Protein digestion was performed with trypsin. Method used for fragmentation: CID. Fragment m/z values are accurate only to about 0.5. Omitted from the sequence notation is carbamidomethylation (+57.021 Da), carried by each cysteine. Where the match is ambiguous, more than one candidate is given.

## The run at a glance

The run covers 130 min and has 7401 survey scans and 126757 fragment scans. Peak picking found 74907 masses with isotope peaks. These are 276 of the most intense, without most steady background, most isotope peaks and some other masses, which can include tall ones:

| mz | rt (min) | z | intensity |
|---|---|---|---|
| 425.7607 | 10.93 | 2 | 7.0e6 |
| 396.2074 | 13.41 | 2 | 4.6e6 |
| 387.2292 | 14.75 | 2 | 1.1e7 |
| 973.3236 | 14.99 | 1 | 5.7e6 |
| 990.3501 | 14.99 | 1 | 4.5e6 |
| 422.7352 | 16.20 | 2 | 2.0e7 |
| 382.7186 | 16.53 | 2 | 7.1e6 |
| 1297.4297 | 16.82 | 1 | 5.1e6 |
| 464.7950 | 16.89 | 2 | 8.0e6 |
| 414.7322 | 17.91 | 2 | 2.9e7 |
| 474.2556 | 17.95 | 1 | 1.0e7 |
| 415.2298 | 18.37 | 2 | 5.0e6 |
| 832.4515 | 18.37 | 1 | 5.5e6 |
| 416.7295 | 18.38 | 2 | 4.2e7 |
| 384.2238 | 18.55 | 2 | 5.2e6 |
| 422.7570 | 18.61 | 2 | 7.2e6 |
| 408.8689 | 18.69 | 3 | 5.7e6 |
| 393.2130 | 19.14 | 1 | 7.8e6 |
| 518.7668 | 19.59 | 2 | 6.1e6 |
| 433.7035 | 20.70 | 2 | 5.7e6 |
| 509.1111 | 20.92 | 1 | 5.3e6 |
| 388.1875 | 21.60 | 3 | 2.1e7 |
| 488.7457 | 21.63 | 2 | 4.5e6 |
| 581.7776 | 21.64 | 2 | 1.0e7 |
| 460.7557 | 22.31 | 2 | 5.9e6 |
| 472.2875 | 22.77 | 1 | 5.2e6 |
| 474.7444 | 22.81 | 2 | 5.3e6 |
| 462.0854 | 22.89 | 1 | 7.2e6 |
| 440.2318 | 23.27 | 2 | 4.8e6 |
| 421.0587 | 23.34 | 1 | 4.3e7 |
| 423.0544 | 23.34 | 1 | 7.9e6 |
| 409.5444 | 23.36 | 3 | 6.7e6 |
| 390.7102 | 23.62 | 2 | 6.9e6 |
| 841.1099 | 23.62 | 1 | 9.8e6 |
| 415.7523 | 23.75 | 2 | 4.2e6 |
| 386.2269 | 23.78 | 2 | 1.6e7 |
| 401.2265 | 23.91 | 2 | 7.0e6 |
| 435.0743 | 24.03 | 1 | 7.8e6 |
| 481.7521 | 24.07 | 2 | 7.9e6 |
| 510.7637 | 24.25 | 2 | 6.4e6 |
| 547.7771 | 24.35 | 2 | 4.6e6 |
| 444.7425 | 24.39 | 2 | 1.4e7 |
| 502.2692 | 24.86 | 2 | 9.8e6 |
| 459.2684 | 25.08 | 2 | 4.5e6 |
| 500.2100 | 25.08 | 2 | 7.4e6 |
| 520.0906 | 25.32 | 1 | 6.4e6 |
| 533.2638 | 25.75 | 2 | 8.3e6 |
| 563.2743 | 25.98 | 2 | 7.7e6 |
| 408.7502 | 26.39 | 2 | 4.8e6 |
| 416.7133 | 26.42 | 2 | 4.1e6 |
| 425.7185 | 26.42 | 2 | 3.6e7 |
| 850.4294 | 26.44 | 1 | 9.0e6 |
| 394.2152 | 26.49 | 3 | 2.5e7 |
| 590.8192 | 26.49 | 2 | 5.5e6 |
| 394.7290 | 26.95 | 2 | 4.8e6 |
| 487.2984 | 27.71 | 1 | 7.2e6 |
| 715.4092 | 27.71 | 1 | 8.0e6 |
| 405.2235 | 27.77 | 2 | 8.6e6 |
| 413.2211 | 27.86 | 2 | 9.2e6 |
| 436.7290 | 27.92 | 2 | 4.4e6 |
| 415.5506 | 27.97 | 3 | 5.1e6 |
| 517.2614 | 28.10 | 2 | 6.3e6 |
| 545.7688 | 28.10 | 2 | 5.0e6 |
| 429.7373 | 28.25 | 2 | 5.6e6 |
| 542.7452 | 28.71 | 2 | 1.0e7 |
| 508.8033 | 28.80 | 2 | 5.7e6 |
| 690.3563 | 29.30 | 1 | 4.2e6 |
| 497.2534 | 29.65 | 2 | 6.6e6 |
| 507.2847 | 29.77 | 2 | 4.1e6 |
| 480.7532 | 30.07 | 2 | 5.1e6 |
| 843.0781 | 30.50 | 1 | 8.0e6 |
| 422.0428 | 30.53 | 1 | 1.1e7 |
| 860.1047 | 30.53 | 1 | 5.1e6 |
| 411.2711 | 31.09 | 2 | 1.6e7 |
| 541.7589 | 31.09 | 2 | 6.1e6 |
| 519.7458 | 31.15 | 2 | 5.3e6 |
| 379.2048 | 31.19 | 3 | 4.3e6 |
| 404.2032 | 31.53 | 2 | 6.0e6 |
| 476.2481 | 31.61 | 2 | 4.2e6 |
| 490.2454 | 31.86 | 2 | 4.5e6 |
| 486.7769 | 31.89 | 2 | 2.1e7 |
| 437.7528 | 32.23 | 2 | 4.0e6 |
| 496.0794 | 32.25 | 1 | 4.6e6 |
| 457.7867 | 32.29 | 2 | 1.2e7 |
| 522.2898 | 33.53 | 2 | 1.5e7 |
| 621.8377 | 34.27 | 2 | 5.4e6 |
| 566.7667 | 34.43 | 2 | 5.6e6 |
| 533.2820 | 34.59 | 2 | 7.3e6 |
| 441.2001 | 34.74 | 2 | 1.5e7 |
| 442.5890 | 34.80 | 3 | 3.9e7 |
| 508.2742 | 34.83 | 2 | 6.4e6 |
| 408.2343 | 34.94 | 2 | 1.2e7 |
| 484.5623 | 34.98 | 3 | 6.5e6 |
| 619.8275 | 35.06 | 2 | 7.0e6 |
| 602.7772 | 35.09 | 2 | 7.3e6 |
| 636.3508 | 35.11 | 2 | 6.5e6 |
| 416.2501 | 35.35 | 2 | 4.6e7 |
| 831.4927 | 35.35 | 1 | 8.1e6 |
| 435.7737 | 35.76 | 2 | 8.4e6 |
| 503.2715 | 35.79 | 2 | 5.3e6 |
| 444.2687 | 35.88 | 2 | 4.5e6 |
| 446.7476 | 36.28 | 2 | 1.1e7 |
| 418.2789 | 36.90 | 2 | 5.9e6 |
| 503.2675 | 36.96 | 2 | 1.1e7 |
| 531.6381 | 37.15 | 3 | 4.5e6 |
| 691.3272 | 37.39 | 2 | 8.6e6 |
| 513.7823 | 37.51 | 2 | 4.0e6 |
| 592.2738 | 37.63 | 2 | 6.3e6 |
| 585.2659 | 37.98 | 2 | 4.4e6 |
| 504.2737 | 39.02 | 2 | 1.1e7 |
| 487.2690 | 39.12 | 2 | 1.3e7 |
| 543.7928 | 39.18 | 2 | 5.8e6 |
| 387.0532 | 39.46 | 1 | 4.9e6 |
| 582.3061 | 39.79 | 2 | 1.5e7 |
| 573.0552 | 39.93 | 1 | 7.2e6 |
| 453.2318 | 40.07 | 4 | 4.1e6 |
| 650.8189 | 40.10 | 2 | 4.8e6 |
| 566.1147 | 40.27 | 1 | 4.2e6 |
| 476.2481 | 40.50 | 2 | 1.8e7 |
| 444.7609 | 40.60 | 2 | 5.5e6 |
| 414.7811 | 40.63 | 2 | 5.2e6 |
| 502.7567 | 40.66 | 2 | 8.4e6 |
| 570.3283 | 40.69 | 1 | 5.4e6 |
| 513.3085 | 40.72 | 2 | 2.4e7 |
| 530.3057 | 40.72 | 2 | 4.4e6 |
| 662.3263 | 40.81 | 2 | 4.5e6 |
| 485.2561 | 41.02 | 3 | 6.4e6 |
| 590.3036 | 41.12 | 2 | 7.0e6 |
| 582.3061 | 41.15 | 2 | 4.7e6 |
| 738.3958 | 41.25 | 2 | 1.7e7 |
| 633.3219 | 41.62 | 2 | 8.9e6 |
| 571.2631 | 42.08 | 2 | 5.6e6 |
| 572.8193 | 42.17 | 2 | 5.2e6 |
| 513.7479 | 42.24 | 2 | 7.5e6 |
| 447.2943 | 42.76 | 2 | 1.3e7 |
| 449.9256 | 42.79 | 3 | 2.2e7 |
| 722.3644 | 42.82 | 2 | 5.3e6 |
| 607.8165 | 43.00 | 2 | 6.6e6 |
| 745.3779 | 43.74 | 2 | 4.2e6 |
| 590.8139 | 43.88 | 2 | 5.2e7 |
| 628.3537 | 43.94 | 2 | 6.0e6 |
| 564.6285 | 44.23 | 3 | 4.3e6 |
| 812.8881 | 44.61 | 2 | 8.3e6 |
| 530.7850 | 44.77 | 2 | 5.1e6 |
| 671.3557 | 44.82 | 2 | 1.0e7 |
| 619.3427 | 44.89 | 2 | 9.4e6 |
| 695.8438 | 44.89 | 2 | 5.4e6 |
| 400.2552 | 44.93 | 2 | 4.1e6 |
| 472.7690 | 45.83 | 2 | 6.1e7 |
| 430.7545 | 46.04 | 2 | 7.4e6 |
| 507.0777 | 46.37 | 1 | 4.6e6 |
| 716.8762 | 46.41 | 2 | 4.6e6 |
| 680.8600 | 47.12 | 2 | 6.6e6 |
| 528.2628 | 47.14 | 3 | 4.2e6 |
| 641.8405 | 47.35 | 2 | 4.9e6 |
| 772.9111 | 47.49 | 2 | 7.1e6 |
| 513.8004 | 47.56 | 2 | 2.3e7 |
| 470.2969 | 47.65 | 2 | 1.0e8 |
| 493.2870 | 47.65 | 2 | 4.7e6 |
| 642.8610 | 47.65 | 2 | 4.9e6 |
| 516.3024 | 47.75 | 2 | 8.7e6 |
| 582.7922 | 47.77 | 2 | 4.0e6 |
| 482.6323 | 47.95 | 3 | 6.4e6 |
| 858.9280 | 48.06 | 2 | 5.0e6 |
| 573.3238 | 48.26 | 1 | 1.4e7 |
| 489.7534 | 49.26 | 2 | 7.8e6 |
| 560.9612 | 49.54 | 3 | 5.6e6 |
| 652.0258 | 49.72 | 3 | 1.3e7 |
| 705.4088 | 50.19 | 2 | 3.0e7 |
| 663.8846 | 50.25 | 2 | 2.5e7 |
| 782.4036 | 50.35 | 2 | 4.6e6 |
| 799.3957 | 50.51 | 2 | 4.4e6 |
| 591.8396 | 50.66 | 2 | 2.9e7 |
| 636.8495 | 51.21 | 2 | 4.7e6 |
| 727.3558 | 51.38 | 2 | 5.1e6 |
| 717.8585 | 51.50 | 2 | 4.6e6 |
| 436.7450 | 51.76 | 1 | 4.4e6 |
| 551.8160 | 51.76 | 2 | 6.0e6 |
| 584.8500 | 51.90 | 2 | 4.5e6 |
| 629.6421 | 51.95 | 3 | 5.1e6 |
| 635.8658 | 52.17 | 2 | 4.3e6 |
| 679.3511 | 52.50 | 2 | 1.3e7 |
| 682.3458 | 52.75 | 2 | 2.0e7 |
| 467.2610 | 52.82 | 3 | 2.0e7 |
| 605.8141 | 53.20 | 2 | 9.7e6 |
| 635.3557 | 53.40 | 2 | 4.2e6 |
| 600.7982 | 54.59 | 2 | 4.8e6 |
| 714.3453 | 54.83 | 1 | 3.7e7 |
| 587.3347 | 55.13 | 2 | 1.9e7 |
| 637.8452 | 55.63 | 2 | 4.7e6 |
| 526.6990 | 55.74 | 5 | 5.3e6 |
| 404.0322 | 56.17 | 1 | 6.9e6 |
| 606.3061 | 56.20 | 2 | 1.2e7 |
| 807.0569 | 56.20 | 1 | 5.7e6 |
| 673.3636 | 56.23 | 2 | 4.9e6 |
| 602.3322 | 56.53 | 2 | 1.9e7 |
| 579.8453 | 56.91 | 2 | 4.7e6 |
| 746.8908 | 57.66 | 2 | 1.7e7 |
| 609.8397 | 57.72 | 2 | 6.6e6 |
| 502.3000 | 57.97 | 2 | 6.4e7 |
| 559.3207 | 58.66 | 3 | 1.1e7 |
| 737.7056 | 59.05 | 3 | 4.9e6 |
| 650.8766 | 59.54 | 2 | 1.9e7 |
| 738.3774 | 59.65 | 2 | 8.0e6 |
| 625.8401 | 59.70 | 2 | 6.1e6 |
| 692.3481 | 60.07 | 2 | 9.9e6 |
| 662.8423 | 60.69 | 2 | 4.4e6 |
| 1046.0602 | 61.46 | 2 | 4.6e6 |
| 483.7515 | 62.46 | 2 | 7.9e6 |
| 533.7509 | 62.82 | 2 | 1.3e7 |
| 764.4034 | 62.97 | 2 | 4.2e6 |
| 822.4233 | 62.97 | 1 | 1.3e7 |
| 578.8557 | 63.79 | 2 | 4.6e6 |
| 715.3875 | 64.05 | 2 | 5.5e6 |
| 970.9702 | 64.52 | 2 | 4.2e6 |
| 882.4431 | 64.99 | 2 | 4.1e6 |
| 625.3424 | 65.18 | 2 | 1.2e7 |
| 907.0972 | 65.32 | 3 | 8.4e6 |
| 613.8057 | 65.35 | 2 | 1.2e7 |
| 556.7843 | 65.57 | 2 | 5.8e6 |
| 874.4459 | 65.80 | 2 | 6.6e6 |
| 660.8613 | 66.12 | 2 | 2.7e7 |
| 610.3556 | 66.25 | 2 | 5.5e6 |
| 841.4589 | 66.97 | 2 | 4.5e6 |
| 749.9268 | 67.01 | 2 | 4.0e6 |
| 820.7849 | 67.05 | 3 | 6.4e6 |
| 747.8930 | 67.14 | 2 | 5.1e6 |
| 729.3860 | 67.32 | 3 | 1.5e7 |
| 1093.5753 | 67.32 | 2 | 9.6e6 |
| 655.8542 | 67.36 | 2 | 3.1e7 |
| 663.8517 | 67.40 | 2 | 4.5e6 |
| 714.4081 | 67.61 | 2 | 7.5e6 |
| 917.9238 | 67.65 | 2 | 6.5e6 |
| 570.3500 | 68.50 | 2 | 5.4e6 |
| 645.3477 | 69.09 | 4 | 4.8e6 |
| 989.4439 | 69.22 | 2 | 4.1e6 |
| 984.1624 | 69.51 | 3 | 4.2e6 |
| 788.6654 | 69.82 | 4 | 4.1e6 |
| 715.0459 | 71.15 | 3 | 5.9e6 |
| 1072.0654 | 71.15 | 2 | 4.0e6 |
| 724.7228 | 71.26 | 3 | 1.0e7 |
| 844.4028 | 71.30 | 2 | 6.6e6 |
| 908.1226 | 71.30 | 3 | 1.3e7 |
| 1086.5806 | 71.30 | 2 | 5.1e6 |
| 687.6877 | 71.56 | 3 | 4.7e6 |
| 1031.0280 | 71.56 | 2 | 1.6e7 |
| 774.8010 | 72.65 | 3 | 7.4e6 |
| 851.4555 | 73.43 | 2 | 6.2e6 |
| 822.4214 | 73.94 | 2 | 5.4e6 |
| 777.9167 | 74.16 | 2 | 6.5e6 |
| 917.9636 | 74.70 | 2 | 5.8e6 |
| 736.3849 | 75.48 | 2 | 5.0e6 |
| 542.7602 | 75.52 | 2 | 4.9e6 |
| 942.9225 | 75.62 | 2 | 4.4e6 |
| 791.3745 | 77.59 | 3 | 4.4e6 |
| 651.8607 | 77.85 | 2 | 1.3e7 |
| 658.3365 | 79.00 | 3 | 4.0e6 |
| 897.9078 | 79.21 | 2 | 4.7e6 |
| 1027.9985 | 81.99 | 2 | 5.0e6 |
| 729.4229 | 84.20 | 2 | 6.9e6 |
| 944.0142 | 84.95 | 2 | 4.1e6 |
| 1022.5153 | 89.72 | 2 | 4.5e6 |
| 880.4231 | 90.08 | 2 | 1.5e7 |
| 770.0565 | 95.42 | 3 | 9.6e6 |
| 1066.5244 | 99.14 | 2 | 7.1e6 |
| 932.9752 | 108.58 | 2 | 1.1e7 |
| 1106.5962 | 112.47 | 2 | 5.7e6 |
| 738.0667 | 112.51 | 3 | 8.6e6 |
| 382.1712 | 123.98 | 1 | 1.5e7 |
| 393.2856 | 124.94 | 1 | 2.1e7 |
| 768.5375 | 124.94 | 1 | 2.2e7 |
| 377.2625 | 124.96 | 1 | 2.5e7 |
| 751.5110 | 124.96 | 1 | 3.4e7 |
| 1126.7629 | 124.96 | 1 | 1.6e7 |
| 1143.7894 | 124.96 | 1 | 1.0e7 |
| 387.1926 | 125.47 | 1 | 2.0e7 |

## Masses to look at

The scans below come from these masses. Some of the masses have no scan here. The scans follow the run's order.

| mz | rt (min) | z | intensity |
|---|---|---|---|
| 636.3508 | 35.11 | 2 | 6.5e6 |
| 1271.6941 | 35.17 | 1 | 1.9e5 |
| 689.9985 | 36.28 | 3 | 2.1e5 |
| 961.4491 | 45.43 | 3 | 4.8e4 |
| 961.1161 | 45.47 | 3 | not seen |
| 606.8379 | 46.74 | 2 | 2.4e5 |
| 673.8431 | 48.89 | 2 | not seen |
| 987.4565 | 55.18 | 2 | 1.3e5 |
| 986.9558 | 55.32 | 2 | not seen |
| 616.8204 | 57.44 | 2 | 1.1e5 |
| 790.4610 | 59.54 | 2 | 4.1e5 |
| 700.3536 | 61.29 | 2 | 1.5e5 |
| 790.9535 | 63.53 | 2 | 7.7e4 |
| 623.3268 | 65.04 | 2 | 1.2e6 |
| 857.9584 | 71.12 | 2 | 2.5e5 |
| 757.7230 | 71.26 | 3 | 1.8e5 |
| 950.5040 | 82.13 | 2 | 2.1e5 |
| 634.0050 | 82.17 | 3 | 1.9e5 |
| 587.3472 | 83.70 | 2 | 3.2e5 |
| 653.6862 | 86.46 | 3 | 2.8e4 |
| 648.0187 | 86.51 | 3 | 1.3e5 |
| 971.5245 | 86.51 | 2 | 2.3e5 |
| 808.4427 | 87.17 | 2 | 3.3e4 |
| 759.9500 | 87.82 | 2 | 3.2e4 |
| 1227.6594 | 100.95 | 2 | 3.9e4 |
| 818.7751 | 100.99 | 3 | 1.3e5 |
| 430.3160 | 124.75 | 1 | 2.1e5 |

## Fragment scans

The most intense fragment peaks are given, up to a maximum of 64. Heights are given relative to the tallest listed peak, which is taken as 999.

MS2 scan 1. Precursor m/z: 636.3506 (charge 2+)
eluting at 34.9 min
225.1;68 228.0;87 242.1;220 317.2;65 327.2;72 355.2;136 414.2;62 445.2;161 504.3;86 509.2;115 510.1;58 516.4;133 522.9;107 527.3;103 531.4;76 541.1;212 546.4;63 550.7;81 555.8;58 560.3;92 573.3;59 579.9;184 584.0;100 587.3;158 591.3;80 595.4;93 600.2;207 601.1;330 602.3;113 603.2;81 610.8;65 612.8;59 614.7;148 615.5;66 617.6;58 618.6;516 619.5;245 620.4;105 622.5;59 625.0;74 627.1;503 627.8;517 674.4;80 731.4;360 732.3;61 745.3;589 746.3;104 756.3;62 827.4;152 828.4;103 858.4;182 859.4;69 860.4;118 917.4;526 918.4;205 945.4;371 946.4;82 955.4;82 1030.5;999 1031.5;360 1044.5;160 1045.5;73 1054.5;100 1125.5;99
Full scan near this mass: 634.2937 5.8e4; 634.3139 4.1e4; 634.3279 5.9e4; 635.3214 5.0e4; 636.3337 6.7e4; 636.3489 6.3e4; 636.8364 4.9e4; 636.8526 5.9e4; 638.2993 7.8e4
Shortlist: {"IQLGEGSAAQVAK": "high, 99%"}
Peak annotations: {"y11": 1030.5, "y10": 917.4, "precursor-H2O²⁺": 627.1, "y8": 731.4, "y11 M+1": 1031.5, "b2": 242.1, "y10 M+1": 918.4, "y12²⁺": 579.9, "y4": 445.2, "y6": 587.3, "b9": 827.4, "b3": 355.2, "y5": 516.4, "y9": 860.4, "b9 M+1": 828.4, "b11": 1054.5, "b12": 1125.5, "b10": 955.4, "y7": 674.4, "a3": 327.2, "b2-NH3": 225.1, "y3": 317.2, "b8": 756.3, "y8 M+1": 732.3}

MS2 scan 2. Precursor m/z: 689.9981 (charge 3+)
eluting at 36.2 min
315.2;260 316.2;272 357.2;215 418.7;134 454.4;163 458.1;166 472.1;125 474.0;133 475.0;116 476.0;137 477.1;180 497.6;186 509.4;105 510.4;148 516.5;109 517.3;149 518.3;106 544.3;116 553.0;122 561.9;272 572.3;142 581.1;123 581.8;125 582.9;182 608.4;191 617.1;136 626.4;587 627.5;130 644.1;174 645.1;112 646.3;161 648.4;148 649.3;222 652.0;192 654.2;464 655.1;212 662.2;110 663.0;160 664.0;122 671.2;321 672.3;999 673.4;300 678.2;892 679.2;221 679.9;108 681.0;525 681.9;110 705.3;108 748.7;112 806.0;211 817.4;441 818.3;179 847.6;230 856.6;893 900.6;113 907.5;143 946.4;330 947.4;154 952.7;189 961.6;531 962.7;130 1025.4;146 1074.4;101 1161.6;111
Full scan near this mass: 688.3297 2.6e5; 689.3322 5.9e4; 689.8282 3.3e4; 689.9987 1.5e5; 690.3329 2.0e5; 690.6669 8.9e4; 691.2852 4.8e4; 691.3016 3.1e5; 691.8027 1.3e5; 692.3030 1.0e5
Shortlist: {"IHSQIQEASQEEDDTPLK": "high, 99%"}
Peak annotations: {"b15²⁺": 856.6, "b11²⁺": 626.4, "b17²⁺": 961.6, "y12²⁺": 681.0, "y7": 817.4, "y8": 946.4, "b10²⁺": 561.9, "y3": 357.2, "b14²⁺": 806.0, "y7 M+1": 818.3, "y4": 458.1, "b8²⁺": 454.4, "y8 M+1": 947.4, "b8": 907.5, "y11²⁺": 617.1, "b7²⁺": 418.7, "b13²⁺": 748.7, "y10": 1161.6, "y9": 1074.4}

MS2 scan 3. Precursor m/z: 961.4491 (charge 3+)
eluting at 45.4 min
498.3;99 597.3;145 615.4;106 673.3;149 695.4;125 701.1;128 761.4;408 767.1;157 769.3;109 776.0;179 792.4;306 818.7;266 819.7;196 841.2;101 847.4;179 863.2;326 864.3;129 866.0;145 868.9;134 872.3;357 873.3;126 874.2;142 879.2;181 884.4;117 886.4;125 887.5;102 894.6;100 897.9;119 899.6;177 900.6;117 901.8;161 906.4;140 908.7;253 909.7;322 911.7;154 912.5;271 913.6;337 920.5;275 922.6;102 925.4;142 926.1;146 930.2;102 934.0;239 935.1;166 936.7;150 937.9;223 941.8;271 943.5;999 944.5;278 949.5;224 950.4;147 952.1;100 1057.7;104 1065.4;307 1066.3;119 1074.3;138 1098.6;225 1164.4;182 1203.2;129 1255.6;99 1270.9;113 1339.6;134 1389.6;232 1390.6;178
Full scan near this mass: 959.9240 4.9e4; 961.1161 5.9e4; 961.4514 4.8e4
Shortlist: {"VLQCLSGQGLTSSGGSGQVGSEGGNSSGASR picked at isotope +1": "medium, 80%", "VLQ(deam)CLSGQGLTSSGGSGQVGSEGGNSSGASR": "very low, 10%"}
The extra dalton could be deamidation or an isotope peak.
Peak annotations, assuming the first: {"b9": 943.5, "y21²⁺": 913.6, "y20²⁺": 863.2, "y12": 1065.4, "y9": 792.4, "b9 M+1": 944.5, "y13": 1164.4, "y18²⁺": 776.0, "b16²⁺ or y18-H2O²⁺": 767.1, "b5-NH3": 597.3, "b9-H2O": 925.4, "b23²⁺": 1074.3, "b26²⁺": 1203.2, "b8": 886.4, "y12 M+1": 1066.3}

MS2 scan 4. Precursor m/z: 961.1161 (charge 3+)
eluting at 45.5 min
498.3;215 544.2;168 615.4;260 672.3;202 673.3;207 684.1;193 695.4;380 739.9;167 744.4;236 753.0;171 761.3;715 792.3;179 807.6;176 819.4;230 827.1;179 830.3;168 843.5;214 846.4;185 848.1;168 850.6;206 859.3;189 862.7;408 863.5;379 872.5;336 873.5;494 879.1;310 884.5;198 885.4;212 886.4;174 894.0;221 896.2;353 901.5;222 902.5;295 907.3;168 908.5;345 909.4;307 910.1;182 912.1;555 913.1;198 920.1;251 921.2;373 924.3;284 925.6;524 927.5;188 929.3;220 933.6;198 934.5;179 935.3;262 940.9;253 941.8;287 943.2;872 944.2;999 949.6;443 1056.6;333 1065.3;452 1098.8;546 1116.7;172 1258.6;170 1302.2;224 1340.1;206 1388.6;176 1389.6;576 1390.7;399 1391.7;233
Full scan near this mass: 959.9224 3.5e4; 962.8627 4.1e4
Shortlist: {"VLQCLSGQGLTSSGGSGQVGSEGGNSSGASR": "fairly high, 90%"}
Peak annotations: {"b9": 943.2, "y12": 1065.3, "y20²⁺": 862.7, "y10": 921.2, "b10": 1056.6, "y19²⁺": 819.4, "a6": 673.3, "b6-NH3": 684.1, "b18²⁺": 859.3, "y9": 792.3, "b14": 1388.6}

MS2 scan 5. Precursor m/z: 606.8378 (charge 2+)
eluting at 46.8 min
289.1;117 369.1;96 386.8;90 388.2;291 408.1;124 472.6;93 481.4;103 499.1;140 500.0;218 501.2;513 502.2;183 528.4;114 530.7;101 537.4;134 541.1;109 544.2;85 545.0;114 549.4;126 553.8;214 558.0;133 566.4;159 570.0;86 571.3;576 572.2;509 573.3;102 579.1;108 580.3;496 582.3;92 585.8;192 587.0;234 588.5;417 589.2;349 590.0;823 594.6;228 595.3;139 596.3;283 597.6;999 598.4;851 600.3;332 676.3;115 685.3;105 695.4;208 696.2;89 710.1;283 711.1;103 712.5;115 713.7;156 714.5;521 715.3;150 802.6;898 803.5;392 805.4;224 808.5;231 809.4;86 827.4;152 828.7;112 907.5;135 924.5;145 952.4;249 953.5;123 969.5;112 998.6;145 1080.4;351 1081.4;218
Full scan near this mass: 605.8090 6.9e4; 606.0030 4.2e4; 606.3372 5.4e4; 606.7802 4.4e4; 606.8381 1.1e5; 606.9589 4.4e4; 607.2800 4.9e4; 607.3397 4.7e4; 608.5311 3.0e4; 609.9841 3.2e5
Shortlist: {"VDGNLNVLVNR": "high, 99%"}
Peak annotations: {"precursor-H2O²⁺": 597.6, "y6": 714.5, "y4": 501.2, "y5": 600.3, "y3": 388.2, "y9²⁺": 500.0, "y4 M+1": 502.2, "y7": 827.4, "y6 M+1": 715.3, "y9": 998.6, "b9": 924.5, "b5": 499.1, "b6-H2O": 595.3, "y2": 289.1, "b7": 712.5, "b4-NH3": 369.1}

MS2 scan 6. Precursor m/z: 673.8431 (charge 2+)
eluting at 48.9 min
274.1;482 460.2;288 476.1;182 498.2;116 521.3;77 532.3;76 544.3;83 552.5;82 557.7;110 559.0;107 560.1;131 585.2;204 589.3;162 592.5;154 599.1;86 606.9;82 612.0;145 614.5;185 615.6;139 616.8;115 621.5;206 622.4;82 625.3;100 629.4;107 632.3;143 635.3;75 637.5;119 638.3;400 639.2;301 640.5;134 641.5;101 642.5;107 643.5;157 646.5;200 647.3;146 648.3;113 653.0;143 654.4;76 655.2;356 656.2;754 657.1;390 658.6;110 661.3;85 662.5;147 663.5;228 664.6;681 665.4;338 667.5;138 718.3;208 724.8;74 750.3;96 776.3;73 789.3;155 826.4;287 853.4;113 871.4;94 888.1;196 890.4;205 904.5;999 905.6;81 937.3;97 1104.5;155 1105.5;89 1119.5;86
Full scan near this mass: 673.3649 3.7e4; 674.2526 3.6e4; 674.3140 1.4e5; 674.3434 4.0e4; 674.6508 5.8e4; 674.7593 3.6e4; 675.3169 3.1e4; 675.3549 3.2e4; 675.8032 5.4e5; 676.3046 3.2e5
Shortlist: {"IETLTAELGDER": "high, 99%"}
Peak annotations: {"precursor-H2O²⁺": 664.6, "y6": 718.3, "y8": 890.4, "y4": 476.1, "y5": 589.3, "y10": 1104.5, "y7": 789.3, "b8-H2O": 853.4, "b6": 629.4, "b8": 871.4, "y10 M+1": 1105.5}

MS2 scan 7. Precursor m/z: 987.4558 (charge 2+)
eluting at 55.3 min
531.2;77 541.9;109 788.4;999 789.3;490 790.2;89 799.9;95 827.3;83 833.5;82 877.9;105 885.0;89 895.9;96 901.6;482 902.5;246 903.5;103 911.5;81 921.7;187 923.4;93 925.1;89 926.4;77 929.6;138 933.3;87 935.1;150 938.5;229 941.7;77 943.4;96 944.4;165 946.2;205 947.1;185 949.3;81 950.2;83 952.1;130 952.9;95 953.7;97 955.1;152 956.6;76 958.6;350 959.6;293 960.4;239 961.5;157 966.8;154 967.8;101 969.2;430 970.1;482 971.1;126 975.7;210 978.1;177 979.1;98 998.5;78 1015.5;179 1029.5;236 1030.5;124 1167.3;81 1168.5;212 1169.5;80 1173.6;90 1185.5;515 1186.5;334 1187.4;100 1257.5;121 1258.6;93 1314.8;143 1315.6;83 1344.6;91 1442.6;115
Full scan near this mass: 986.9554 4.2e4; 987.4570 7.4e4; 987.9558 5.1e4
Shortlist: {"GNPTCVTDVAGLPCPVCR picked at isotope +1": "fairly high, 90%"}
Peak annotations: {"y6": 788.4, "b12": 1185.5, "y6 M+1": 789.3, "y7 or y16²⁺": 901.6, "y8 or y17²⁺": 958.6, "b12 M+1": 1186.5, "y9": 1029.5, "b12-NH3": 1168.5, "b10": 1015.5, "precursor-H2O²⁺": 978.1, "b9": 944.4, "y9 M+1": 1030.5, "b14": 1442.6, "y12": 1344.6, "b8-H2O": 827.3, "b12-NH3 M+1": 1169.5, "b10-NH3": 998.5, "y4": 531.2, "b9-H2O": 926.4}

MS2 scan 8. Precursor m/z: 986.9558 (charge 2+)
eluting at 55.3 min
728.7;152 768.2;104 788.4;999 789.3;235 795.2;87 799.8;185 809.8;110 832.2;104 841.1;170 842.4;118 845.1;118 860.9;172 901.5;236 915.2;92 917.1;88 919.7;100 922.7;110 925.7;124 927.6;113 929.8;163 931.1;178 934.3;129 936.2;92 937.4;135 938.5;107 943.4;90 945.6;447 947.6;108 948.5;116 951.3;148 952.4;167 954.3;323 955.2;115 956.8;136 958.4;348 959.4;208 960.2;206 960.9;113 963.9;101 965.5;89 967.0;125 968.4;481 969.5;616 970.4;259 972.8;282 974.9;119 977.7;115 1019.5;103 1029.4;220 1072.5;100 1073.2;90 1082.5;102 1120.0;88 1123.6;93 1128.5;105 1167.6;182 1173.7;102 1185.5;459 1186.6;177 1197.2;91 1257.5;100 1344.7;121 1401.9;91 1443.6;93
Shortlist: {"GNPTCVTDVAGLPCPVCR": "fairly high, 90%"}
Peak annotations: {"y6": 788.4, "b12": 1185.5, "y8": 958.4, "y7 or y16²⁺": 901.5, "y6 M+1": 789.3, "y9": 1029.4, "y8 M+1": 959.4, "b12 M+1": 1186.6, "y10": 1128.5, "b11": 1072.5, "y13": 1443.6}

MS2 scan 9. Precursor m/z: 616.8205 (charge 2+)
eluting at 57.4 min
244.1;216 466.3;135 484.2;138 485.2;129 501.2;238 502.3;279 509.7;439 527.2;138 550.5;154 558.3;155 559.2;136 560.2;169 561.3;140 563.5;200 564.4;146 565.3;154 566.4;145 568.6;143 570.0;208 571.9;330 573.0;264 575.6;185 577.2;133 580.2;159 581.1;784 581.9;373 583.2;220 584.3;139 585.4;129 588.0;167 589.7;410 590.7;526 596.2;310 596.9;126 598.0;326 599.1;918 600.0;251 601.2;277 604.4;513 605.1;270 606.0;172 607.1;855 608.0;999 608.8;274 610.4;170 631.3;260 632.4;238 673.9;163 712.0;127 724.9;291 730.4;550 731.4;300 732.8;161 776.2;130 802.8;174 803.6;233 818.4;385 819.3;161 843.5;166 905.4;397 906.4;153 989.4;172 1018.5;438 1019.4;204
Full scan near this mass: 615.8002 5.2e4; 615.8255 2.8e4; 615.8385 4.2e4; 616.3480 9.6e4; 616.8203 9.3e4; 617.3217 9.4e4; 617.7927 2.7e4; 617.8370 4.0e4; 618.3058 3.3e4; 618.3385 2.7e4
Shortlist: {"ITLSWMEQPK": "high, 99%"}
Peak annotations: {"precursor-H2O²⁺": 608.0, "y8²⁺": 509.7, "y8": 1018.5, "y7": 905.4, "y6": 818.4, "b5": 601.2, "y4": 501.2, "b5-H2O": 583.2, "y2": 244.1, "y8 M+1": 1019.4, "b8": 989.4, "y9²⁺": 560.2, "y6 M+1": 819.3, "y7 M+1": 906.4, "y4-NH3": 484.2}

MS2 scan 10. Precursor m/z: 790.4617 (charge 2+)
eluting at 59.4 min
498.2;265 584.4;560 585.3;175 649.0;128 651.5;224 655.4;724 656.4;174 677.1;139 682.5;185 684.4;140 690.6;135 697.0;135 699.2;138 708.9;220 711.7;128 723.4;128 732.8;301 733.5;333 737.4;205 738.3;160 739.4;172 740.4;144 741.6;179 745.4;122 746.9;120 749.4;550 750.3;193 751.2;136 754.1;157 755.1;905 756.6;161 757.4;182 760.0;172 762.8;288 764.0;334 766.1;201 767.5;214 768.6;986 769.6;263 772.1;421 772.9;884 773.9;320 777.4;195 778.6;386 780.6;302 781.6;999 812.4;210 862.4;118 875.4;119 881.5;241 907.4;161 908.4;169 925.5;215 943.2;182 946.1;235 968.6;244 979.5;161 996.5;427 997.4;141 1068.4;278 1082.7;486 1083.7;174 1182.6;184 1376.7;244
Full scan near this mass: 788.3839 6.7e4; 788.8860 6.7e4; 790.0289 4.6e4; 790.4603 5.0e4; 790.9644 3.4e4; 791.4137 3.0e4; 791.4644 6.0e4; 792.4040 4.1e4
Shortlist: {"AVNNVNSIIAPALVGK": "high, 99%"}
Peak annotations: {"precursor-H2O²⁺": 781.6, "y8": 768.6, "y15²⁺": 755.1, "y7": 655.4, "y6": 584.4, "y11": 1082.7, "b10": 996.5, "b5": 498.2, "y8 M+1": 769.6, "y10": 968.6, "b14": 1376.7, "y9": 881.5, "b9": 925.5, "b8": 812.4, "y6 M+1": 585.3, "y11 M+1": 1083.7, "y7 M+1": 656.4, "b9-NH3": 908.4, "b10-NH3": 979.5, "b10 M+1": 997.4, "b7": 699.2}

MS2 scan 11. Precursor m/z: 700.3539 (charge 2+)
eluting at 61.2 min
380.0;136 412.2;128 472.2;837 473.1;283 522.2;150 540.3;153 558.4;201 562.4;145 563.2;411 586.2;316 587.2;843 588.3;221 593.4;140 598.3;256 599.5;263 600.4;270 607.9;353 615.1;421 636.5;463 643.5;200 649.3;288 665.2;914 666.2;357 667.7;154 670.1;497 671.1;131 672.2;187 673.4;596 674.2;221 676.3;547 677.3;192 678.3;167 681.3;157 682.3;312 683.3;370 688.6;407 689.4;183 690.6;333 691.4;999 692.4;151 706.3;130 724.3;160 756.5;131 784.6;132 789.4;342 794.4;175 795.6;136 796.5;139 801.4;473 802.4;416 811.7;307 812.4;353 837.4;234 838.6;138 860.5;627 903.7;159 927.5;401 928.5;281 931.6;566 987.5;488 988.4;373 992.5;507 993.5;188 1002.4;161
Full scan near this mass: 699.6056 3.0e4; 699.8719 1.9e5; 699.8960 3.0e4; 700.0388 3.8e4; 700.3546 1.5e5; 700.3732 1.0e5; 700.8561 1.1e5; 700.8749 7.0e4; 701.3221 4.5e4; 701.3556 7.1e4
Shortlist: {"GAGPDAAALLCLDR": "high, 99%"}
Peak annotations: {"precursor-H2O²⁺": 691.4, "y7": 860.5, "y8": 931.6, "y5": 676.3, "y12²⁺": 636.5, "y4": 563.2, "y11²⁺": 607.9, "y6": 789.4, "b10": 837.4, "y5 M+1": 677.3, "y9": 1002.4, "b9": 724.3, "b7": 540.3, "b7-H2O": 522.2, "b8-H2O": 593.4, "b10 M+1": 838.6, "b9-H2O": 706.3}

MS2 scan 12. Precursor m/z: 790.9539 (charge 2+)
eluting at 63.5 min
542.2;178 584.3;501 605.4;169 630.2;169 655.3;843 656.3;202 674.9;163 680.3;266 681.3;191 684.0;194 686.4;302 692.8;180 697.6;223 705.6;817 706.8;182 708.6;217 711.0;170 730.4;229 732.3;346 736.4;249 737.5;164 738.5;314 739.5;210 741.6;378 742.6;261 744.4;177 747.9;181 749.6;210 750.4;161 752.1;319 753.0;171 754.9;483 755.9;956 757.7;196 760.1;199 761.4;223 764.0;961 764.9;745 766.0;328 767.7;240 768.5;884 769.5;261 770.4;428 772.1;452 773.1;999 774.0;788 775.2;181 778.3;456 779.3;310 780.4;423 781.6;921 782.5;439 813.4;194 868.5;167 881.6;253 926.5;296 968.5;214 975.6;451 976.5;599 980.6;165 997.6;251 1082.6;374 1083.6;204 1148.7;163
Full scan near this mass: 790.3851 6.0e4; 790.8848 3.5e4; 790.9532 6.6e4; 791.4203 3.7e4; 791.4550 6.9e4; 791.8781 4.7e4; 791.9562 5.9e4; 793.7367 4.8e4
Shortlist: {"AVNN(deam)VNSIIAPALVGK": "low, 50%", "AVN(deam)NVNSIIAPALVGK": "very low, 35%", "AVNNVN(deam)SIIAPALVGK": "very low, 5%"}
Positional isomers that this scan does not fully resolve.
Peak annotations, assuming the first: {"y8": 768.5, "y7": 655.3, "y6": 584.3, "y11": 1082.6, "b9": 926.5, "y8 M+1": 769.5, "y9": 881.6, "b10": 997.6, "y10": 968.5, "y11 M+1": 1083.6, "y7 M+1": 656.3, "b8": 813.4, "b10-NH3": 980.6}

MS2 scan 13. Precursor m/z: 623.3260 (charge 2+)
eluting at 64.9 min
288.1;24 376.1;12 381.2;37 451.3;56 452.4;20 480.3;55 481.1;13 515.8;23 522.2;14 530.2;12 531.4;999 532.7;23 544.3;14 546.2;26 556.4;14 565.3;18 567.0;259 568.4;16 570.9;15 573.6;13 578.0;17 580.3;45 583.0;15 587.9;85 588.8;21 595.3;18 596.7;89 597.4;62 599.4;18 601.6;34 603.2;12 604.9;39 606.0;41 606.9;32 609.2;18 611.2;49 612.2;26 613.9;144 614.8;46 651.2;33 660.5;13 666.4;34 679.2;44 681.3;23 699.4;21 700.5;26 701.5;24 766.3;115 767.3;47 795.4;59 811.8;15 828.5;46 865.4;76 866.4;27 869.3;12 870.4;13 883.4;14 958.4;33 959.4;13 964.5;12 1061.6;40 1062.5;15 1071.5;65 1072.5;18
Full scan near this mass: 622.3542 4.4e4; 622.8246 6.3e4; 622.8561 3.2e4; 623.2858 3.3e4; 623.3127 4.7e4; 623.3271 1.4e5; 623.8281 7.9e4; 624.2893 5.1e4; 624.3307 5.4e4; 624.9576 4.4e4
Shortlist: {"(ac)-AAPVVDAEYLR": "high, 99%"}
Peak annotations: {"y9²⁺": 531.4, "y10²⁺": 567.0, "precursor-H2O²⁺": 613.9, "y6": 766.3, "y7": 865.4, "b10": 1071.5, "b8": 795.4, "y3": 451.3, "b5": 480.3, "y6 M+1": 767.3, "y4": 580.3, "y9": 1061.6, "b4": 381.2, "b7": 666.4, "b9": 958.4, "y5": 651.2, "y7 M+1": 866.4, "y2": 288.1, "b10 M+1": 1072.5, "y9 M+1": 1062.5, "b9 M+1": 959.4, "b5 M+1": 481.1}

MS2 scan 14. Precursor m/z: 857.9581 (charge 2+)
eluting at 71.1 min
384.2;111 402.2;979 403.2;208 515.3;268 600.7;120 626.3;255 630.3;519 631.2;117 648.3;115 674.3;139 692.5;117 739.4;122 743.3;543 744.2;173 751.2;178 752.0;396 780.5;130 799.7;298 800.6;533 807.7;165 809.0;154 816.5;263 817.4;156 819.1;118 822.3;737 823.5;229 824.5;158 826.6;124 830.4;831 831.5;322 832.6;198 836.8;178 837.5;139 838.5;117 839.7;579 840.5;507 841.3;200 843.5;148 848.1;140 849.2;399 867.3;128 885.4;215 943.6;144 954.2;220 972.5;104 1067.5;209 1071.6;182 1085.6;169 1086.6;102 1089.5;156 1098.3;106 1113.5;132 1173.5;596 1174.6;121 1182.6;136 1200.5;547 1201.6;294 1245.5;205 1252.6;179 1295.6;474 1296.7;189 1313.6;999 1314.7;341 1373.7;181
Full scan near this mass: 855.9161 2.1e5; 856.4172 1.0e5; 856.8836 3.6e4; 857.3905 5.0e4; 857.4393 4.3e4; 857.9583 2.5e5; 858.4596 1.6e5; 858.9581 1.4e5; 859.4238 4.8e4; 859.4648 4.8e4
Shortlist: {"IVESLDDLSLDIPSAK": "high, 99%"}
Peak annotations: {"b12": 1313.6, "y4": 402.2, "y8": 830.4, "y11": 1173.5, "b11": 1200.5, "y7": 743.3, "y6": 630.3, "b12-H2O": 1295.6, "precursor-H2O²⁺": 849.2, "y14²⁺": 752.0, "b12 M+1": 1314.7, "y8 M+1": 831.5, "b11 M+1": 1201.6, "y5": 515.3, "b8": 885.4, "b10-H2O": 1067.5, "y4 M+1": 403.2, "b12-H2O M+1": 1296.7, "y13": 1373.7, "y7 M+1": 744.2, "b10": 1085.6, "y9": 943.6, "b11-H2O": 1182.6, "b8-H2O": 867.3, "y11 M+1": 1174.6, "y6 M+1": 631.2, "b9": 972.5, "b10 M+1": 1086.6}

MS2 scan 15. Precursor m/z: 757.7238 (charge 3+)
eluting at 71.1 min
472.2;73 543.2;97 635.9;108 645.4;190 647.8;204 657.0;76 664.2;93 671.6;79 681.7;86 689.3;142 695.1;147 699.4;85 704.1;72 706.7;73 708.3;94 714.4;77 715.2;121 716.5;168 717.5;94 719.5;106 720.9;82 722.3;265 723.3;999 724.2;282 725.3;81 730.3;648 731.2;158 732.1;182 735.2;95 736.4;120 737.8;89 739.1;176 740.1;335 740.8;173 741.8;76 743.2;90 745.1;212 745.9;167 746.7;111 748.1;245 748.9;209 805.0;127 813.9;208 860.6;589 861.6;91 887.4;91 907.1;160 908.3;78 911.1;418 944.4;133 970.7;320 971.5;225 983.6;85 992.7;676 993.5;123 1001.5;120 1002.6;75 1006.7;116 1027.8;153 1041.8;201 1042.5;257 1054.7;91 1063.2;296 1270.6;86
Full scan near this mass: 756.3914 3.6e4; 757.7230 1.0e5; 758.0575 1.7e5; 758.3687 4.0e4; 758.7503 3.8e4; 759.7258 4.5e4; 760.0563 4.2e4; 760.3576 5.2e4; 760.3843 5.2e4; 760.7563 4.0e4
Shortlist: {"STVYTPQHAGVEGWIWQLAK": "high, 99%"}
Peak annotations: {"y17²⁺": 992.7, "y15²⁺": 860.6, "y16²⁺": 911.1, "b17²⁺": 970.7, "b19²⁺": 1063.2, "b10": 1042.5, "y13²⁺": 748.1, "b15²⁺": 813.9, "y5": 645.4, "b16²⁺": 907.1, "b18²⁺": 1027.8, "y7": 944.4, "y8": 1001.5, "b12²⁺": 635.9, "b13²⁺": 664.2, "b12": 1270.6, "y8-H2O or y17-H2O²⁺": 983.6, "y8 M+1": 1002.6}

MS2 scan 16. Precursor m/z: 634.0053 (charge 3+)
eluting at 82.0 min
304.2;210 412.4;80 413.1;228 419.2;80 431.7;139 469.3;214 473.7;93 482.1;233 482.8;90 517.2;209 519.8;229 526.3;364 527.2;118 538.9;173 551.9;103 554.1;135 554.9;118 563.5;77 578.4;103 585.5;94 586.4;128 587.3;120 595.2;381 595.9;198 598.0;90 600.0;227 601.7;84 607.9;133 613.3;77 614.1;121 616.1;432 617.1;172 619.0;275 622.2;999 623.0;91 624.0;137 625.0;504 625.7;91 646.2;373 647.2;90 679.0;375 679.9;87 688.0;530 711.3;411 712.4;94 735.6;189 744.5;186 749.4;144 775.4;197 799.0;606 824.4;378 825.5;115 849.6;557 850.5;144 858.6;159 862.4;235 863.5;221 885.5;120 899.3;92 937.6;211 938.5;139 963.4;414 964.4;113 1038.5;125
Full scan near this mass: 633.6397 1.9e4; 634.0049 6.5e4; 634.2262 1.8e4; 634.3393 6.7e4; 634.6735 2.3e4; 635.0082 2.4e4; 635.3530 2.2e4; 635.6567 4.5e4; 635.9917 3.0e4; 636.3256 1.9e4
Shortlist: {"IADILGQLLTSEENVER": "high, 99%"}
Peak annotations: {"b15²⁺": 799.0, "y12²⁺": 688.0, "y8": 963.4, "b7": 711.3, "y10²⁺": 595.2, "b8": 824.4, "y5": 646.2, "b5": 526.3, "y7": 862.4, "y8²⁺": 482.1, "b10²⁺": 519.8, "b9²⁺": 469.3, "b9": 937.6, "y2": 304.2, "y4": 517.2, "y6": 775.4, "y13²⁺": 744.5, "y9²⁺": 538.9, "y15²⁺": 858.6, "b14²⁺": 749.4, "y7²⁺": 431.7, "b9 M+1": 938.5, "b5 M+1": 527.2, "b8 M+1": 825.5, "y8 M+1": 964.4, "b7 M+1": 712.4, "y5 M+1": 647.2, "b11²⁺": 563.5}

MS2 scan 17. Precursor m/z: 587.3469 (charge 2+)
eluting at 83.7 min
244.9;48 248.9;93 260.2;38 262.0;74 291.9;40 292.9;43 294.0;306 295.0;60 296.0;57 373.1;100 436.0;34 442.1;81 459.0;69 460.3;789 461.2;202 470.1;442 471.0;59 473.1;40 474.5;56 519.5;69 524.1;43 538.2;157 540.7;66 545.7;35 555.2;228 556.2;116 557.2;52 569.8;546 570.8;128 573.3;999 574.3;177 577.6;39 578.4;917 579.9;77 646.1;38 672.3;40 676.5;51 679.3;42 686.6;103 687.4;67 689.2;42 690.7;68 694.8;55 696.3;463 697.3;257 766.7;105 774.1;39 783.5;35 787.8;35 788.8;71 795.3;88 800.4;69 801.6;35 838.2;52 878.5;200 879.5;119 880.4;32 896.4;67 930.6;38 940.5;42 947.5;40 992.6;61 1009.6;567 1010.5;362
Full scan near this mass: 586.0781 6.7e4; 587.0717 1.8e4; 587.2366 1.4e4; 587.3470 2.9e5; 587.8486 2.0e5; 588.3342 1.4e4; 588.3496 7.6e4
Shortlist: {"EPFNILSLLK": "high, 98%"}
Peak annotations: {"y5": 573.3, "precursor-H2O²⁺": 578.4, "y4": 460.3, "b9-H2O": 1009.6, "b6-H2O": 696.3, "b4-H2O": 470.1, "b9-H2O M+1": 1010.5, "y5-H2O": 555.2, "y4 M+1": 461.2, "y5 M+1": 574.3, "y6": 686.6, "y3": 373.1, "y7": 800.4, "b8-H2O": 896.4, "b4-H2O M+1": 471.0, "y8": 947.5, "y2": 260.2, "y8-NH3": 930.6}

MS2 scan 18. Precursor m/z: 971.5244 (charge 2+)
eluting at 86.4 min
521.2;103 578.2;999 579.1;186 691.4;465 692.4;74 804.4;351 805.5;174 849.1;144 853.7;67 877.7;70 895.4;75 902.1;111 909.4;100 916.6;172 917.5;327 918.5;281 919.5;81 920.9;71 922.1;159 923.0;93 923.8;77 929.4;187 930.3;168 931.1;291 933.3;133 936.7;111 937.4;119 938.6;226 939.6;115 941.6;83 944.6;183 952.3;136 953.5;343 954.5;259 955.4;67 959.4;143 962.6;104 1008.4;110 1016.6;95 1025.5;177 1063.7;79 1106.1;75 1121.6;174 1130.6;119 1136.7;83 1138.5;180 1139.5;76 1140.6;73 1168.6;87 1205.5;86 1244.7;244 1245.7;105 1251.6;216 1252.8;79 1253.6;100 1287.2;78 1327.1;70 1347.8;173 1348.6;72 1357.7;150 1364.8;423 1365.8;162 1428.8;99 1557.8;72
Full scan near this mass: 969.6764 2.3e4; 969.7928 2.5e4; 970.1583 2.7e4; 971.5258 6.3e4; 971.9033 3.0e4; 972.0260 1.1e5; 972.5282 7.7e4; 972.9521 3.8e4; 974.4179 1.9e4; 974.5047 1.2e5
Shortlist: {"IDGVEALNNVLLIGMTNR": "high, 99%"}
Peak annotations: {"y5": 578.2, "y6": 691.4, "b13": 1364.8, "y7": 804.4, "y8": 917.5, "y11": 1244.7, "b12": 1251.6, "y5 M+1": 579.1, "b11": 1138.5, "b10": 1025.5, "b11-NH3": 1121.6, "y7 M+1": 805.5, "b13-NH3": 1347.8, "b13 M+1": 1365.8, "y12": 1357.7, "y10": 1130.6, "b10-NH3": 1008.4, "y11 M+1": 1245.7, "precursor-H2O²⁺": 962.6, "y4": 521.2, "b9-NH3": 909.4, "y13": 1428.8, "y9": 1016.6, "b12 M+1": 1252.8, "b11 M+1": 1139.5, "y6 M+1": 692.4, "b13-NH3 M+1": 1348.6, "y14": 1557.8}

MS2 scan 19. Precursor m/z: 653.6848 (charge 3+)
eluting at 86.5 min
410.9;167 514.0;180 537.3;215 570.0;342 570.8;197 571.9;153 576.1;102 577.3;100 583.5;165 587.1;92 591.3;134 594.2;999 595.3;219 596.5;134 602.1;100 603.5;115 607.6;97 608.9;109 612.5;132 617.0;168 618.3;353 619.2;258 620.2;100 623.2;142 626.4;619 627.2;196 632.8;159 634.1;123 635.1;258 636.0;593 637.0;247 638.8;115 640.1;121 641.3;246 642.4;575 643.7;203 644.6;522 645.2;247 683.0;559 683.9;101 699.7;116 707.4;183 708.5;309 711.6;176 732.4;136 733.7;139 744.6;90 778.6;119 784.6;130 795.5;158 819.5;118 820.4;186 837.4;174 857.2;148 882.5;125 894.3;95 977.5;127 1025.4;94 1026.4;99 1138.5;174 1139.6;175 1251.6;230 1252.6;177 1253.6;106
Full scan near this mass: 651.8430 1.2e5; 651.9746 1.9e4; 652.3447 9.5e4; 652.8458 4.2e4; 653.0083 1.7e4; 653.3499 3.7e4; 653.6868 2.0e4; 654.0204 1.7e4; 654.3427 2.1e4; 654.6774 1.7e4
Shortlist: {"IDGVEALNNVLLIGM(ox)TNR picked at isotope +1": "fairly high, 90%"}
Peak annotations: {"y5": 594.2, "b12²⁺": 626.4, "b13²⁺": 683.0, "b11²⁺": 570.0, "b12": 1251.6, "y5 M+1": 595.3, "y4": 537.3, "y7": 820.4, "y6": 707.4, "b12 M+1": 1252.6, "b14²⁺": 711.6, "b11": 1138.5, "y15²⁺": 837.4, "y7²⁺": 410.9, "b10": 1025.4}

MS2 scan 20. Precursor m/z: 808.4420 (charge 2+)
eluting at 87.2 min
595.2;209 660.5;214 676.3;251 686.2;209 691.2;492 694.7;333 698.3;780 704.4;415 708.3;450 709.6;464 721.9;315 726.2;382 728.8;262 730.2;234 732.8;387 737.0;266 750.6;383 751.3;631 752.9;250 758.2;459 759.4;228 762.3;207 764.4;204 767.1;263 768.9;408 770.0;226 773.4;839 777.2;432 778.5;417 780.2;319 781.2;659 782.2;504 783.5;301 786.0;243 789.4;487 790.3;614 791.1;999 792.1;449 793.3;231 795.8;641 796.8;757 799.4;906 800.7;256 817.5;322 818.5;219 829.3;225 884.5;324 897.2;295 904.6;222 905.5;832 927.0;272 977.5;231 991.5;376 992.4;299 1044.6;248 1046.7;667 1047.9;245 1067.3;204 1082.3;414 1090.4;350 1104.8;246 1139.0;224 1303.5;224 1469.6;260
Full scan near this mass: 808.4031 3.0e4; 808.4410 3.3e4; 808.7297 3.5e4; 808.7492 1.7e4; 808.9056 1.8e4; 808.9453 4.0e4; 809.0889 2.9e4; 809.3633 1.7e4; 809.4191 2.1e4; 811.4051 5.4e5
Shortlist: {"SLLEENIISDLLEK": "medium, 70%"}
Peak annotations: {"y12²⁺": 708.3, "y6": 704.4, "y7": 817.5, "b13": 1469.6, "y9": 1044.6, "y7 M+1": 818.5, "b6": 686.2}

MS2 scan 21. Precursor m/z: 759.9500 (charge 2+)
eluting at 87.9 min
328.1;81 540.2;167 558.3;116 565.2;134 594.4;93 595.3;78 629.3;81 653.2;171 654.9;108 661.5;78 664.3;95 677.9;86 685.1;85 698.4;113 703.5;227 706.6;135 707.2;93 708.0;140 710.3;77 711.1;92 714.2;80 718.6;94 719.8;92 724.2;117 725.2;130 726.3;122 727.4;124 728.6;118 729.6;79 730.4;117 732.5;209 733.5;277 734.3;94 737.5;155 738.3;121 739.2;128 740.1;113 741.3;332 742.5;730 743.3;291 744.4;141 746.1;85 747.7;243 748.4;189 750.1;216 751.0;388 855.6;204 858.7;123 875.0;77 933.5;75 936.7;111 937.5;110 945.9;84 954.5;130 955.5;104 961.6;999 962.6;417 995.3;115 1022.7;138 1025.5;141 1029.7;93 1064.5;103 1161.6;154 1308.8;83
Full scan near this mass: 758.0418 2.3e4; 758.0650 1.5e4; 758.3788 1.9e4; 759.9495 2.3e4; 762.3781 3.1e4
Shortlist: {"LPFTVPSLVFSALK": "high, 99%"}
Peak annotations: {"y9": 961.6, "b7": 742.5, "y9 M+1": 962.6, "precursor-H2O²⁺": 751.0, "b7 M+1": 743.3, "y13²⁺": 703.5, "b8": 855.6, "b5-H2O": 540.2, "y11": 1161.6, "y5": 565.2, "b9": 954.5, "b5": 558.3, "y12²⁺": 654.9, "y6": 664.3, "y12": 1308.8}

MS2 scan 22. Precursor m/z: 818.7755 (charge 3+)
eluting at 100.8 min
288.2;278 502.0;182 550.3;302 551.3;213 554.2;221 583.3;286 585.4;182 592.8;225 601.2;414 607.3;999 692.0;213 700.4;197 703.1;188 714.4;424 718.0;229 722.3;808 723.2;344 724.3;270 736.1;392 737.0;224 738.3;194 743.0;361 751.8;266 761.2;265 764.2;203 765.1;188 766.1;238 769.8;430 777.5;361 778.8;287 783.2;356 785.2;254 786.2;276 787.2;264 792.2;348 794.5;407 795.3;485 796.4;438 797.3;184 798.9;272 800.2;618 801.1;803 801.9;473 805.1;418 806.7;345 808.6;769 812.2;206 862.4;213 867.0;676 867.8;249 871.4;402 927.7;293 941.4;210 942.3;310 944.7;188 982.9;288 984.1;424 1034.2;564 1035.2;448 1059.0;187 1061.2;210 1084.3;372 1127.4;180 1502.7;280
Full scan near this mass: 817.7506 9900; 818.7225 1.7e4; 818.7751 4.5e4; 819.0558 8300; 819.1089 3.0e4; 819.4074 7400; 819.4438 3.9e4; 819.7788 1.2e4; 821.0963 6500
Shortlist: {"ATSDLLLVQSDLYTLVDGYVIR": "fairly high, 90%"}
Peak annotations: {"y5": 607.3, "y6": 722.3, "b15-H2O²⁺": 808.6, "b16²⁺": 867.0, "b19²⁺": 1034.2, "y17²⁺": 984.1, "b7": 714.4, "b6": 601.2, "y15²⁺": 871.4, "b20²⁺": 1084.3, "y6 M+1": 723.2, "y4": 550.3, "y16²⁺": 927.7, "b6-H2O": 583.3, "y2": 288.2, "b14-H2O²⁺": 751.8, "b14²⁺": 761.2, "y15-NH3²⁺ or y15-H2O²⁺": 862.4, "b9": 941.4}

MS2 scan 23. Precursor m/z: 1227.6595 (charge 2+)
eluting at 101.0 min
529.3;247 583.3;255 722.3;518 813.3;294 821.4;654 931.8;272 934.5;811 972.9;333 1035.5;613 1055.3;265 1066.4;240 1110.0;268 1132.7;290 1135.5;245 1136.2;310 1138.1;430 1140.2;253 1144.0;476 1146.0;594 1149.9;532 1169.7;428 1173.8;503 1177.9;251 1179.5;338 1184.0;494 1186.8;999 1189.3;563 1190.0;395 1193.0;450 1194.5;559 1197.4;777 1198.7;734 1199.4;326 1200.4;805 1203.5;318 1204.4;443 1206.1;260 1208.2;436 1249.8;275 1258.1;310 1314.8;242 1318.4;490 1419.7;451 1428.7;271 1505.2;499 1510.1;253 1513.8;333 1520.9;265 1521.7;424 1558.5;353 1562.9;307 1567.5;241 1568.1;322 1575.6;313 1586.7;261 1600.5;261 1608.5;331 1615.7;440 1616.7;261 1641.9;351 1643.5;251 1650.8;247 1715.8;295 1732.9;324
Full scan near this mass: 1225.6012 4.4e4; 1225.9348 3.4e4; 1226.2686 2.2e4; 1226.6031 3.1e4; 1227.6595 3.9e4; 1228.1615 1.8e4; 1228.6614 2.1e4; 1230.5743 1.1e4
Shortlist: {"ATSDLLLVQSDLYTLVDGYVIR": "fairly high, 90%"}
Peak annotations: {"y8": 934.5, "y10": 1198.7, "y7": 821.4, "y9": 1035.5, "y6": 722.3, "b13": 1419.7, "y14": 1641.9, "y13": 1513.8, "b16": 1732.9, "b16-NH3": 1715.8, "b8": 813.3, "y20-H2O²⁺": 1132.7, "b14": 1520.9, "b6-H2O": 583.3}

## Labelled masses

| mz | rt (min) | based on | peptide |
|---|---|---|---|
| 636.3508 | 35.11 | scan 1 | IQLGEGSAAQVAK |
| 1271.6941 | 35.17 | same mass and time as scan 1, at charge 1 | IQLGEGSAAQVAK |
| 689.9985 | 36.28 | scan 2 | IHSQIQEASQEEDDTPLK |
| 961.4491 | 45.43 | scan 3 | VLQCLSGQGLTSSGGSGQVGSEGGNSSGASR picked at isotope +1 (uncertain) |
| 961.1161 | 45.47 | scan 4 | VLQCLSGQGLTSSGGSGQVGSEGGNSSGASR |
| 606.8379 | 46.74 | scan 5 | VDGNLNVLVNR |
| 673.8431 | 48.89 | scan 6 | IETLTAELGDER |
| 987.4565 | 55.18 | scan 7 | GNPTCVTDVAGLPCPVCR picked at isotope +1 |
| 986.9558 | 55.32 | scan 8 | GNPTCVTDVAGLPCPVCR |
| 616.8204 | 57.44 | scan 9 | ITLSWMEQPK |
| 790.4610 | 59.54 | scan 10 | AVNNVNSIIAPALVGK |
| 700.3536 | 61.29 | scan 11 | GAGPDAAALLCLDR |
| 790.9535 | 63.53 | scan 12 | AVNN(deam)VNSIIAPALVGK (site uncertain) |
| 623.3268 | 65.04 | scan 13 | (ac)-AAPVVDAEYLR |
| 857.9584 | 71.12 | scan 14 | IVESLDDLSLDIPSAK |
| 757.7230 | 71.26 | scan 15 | STVYTPQHAGVEGWIWQLAK |
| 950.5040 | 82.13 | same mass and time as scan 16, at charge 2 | IADILGQLLTSEENVER |
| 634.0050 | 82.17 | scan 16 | IADILGQLLTSEENVER |
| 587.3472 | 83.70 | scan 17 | EPFNILSLLK |
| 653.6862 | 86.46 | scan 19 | IDGVEALNNVLLIGM(ox)TNR picked at isotope +1 |
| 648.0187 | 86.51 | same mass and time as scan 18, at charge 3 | IDGVEALNNVLLIGMTNR |
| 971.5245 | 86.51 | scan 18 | IDGVEALNNVLLIGMTNR |
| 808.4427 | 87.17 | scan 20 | SLLEENIISDLLEK (uncertain) |
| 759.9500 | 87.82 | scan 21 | LPFTVPSLVFSALK |
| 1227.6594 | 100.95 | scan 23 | ATSDLLLVQSDLYTLVDGYVIR |
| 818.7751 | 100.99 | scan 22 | ATSDLLLVQSDLYTLVDGYVIR |
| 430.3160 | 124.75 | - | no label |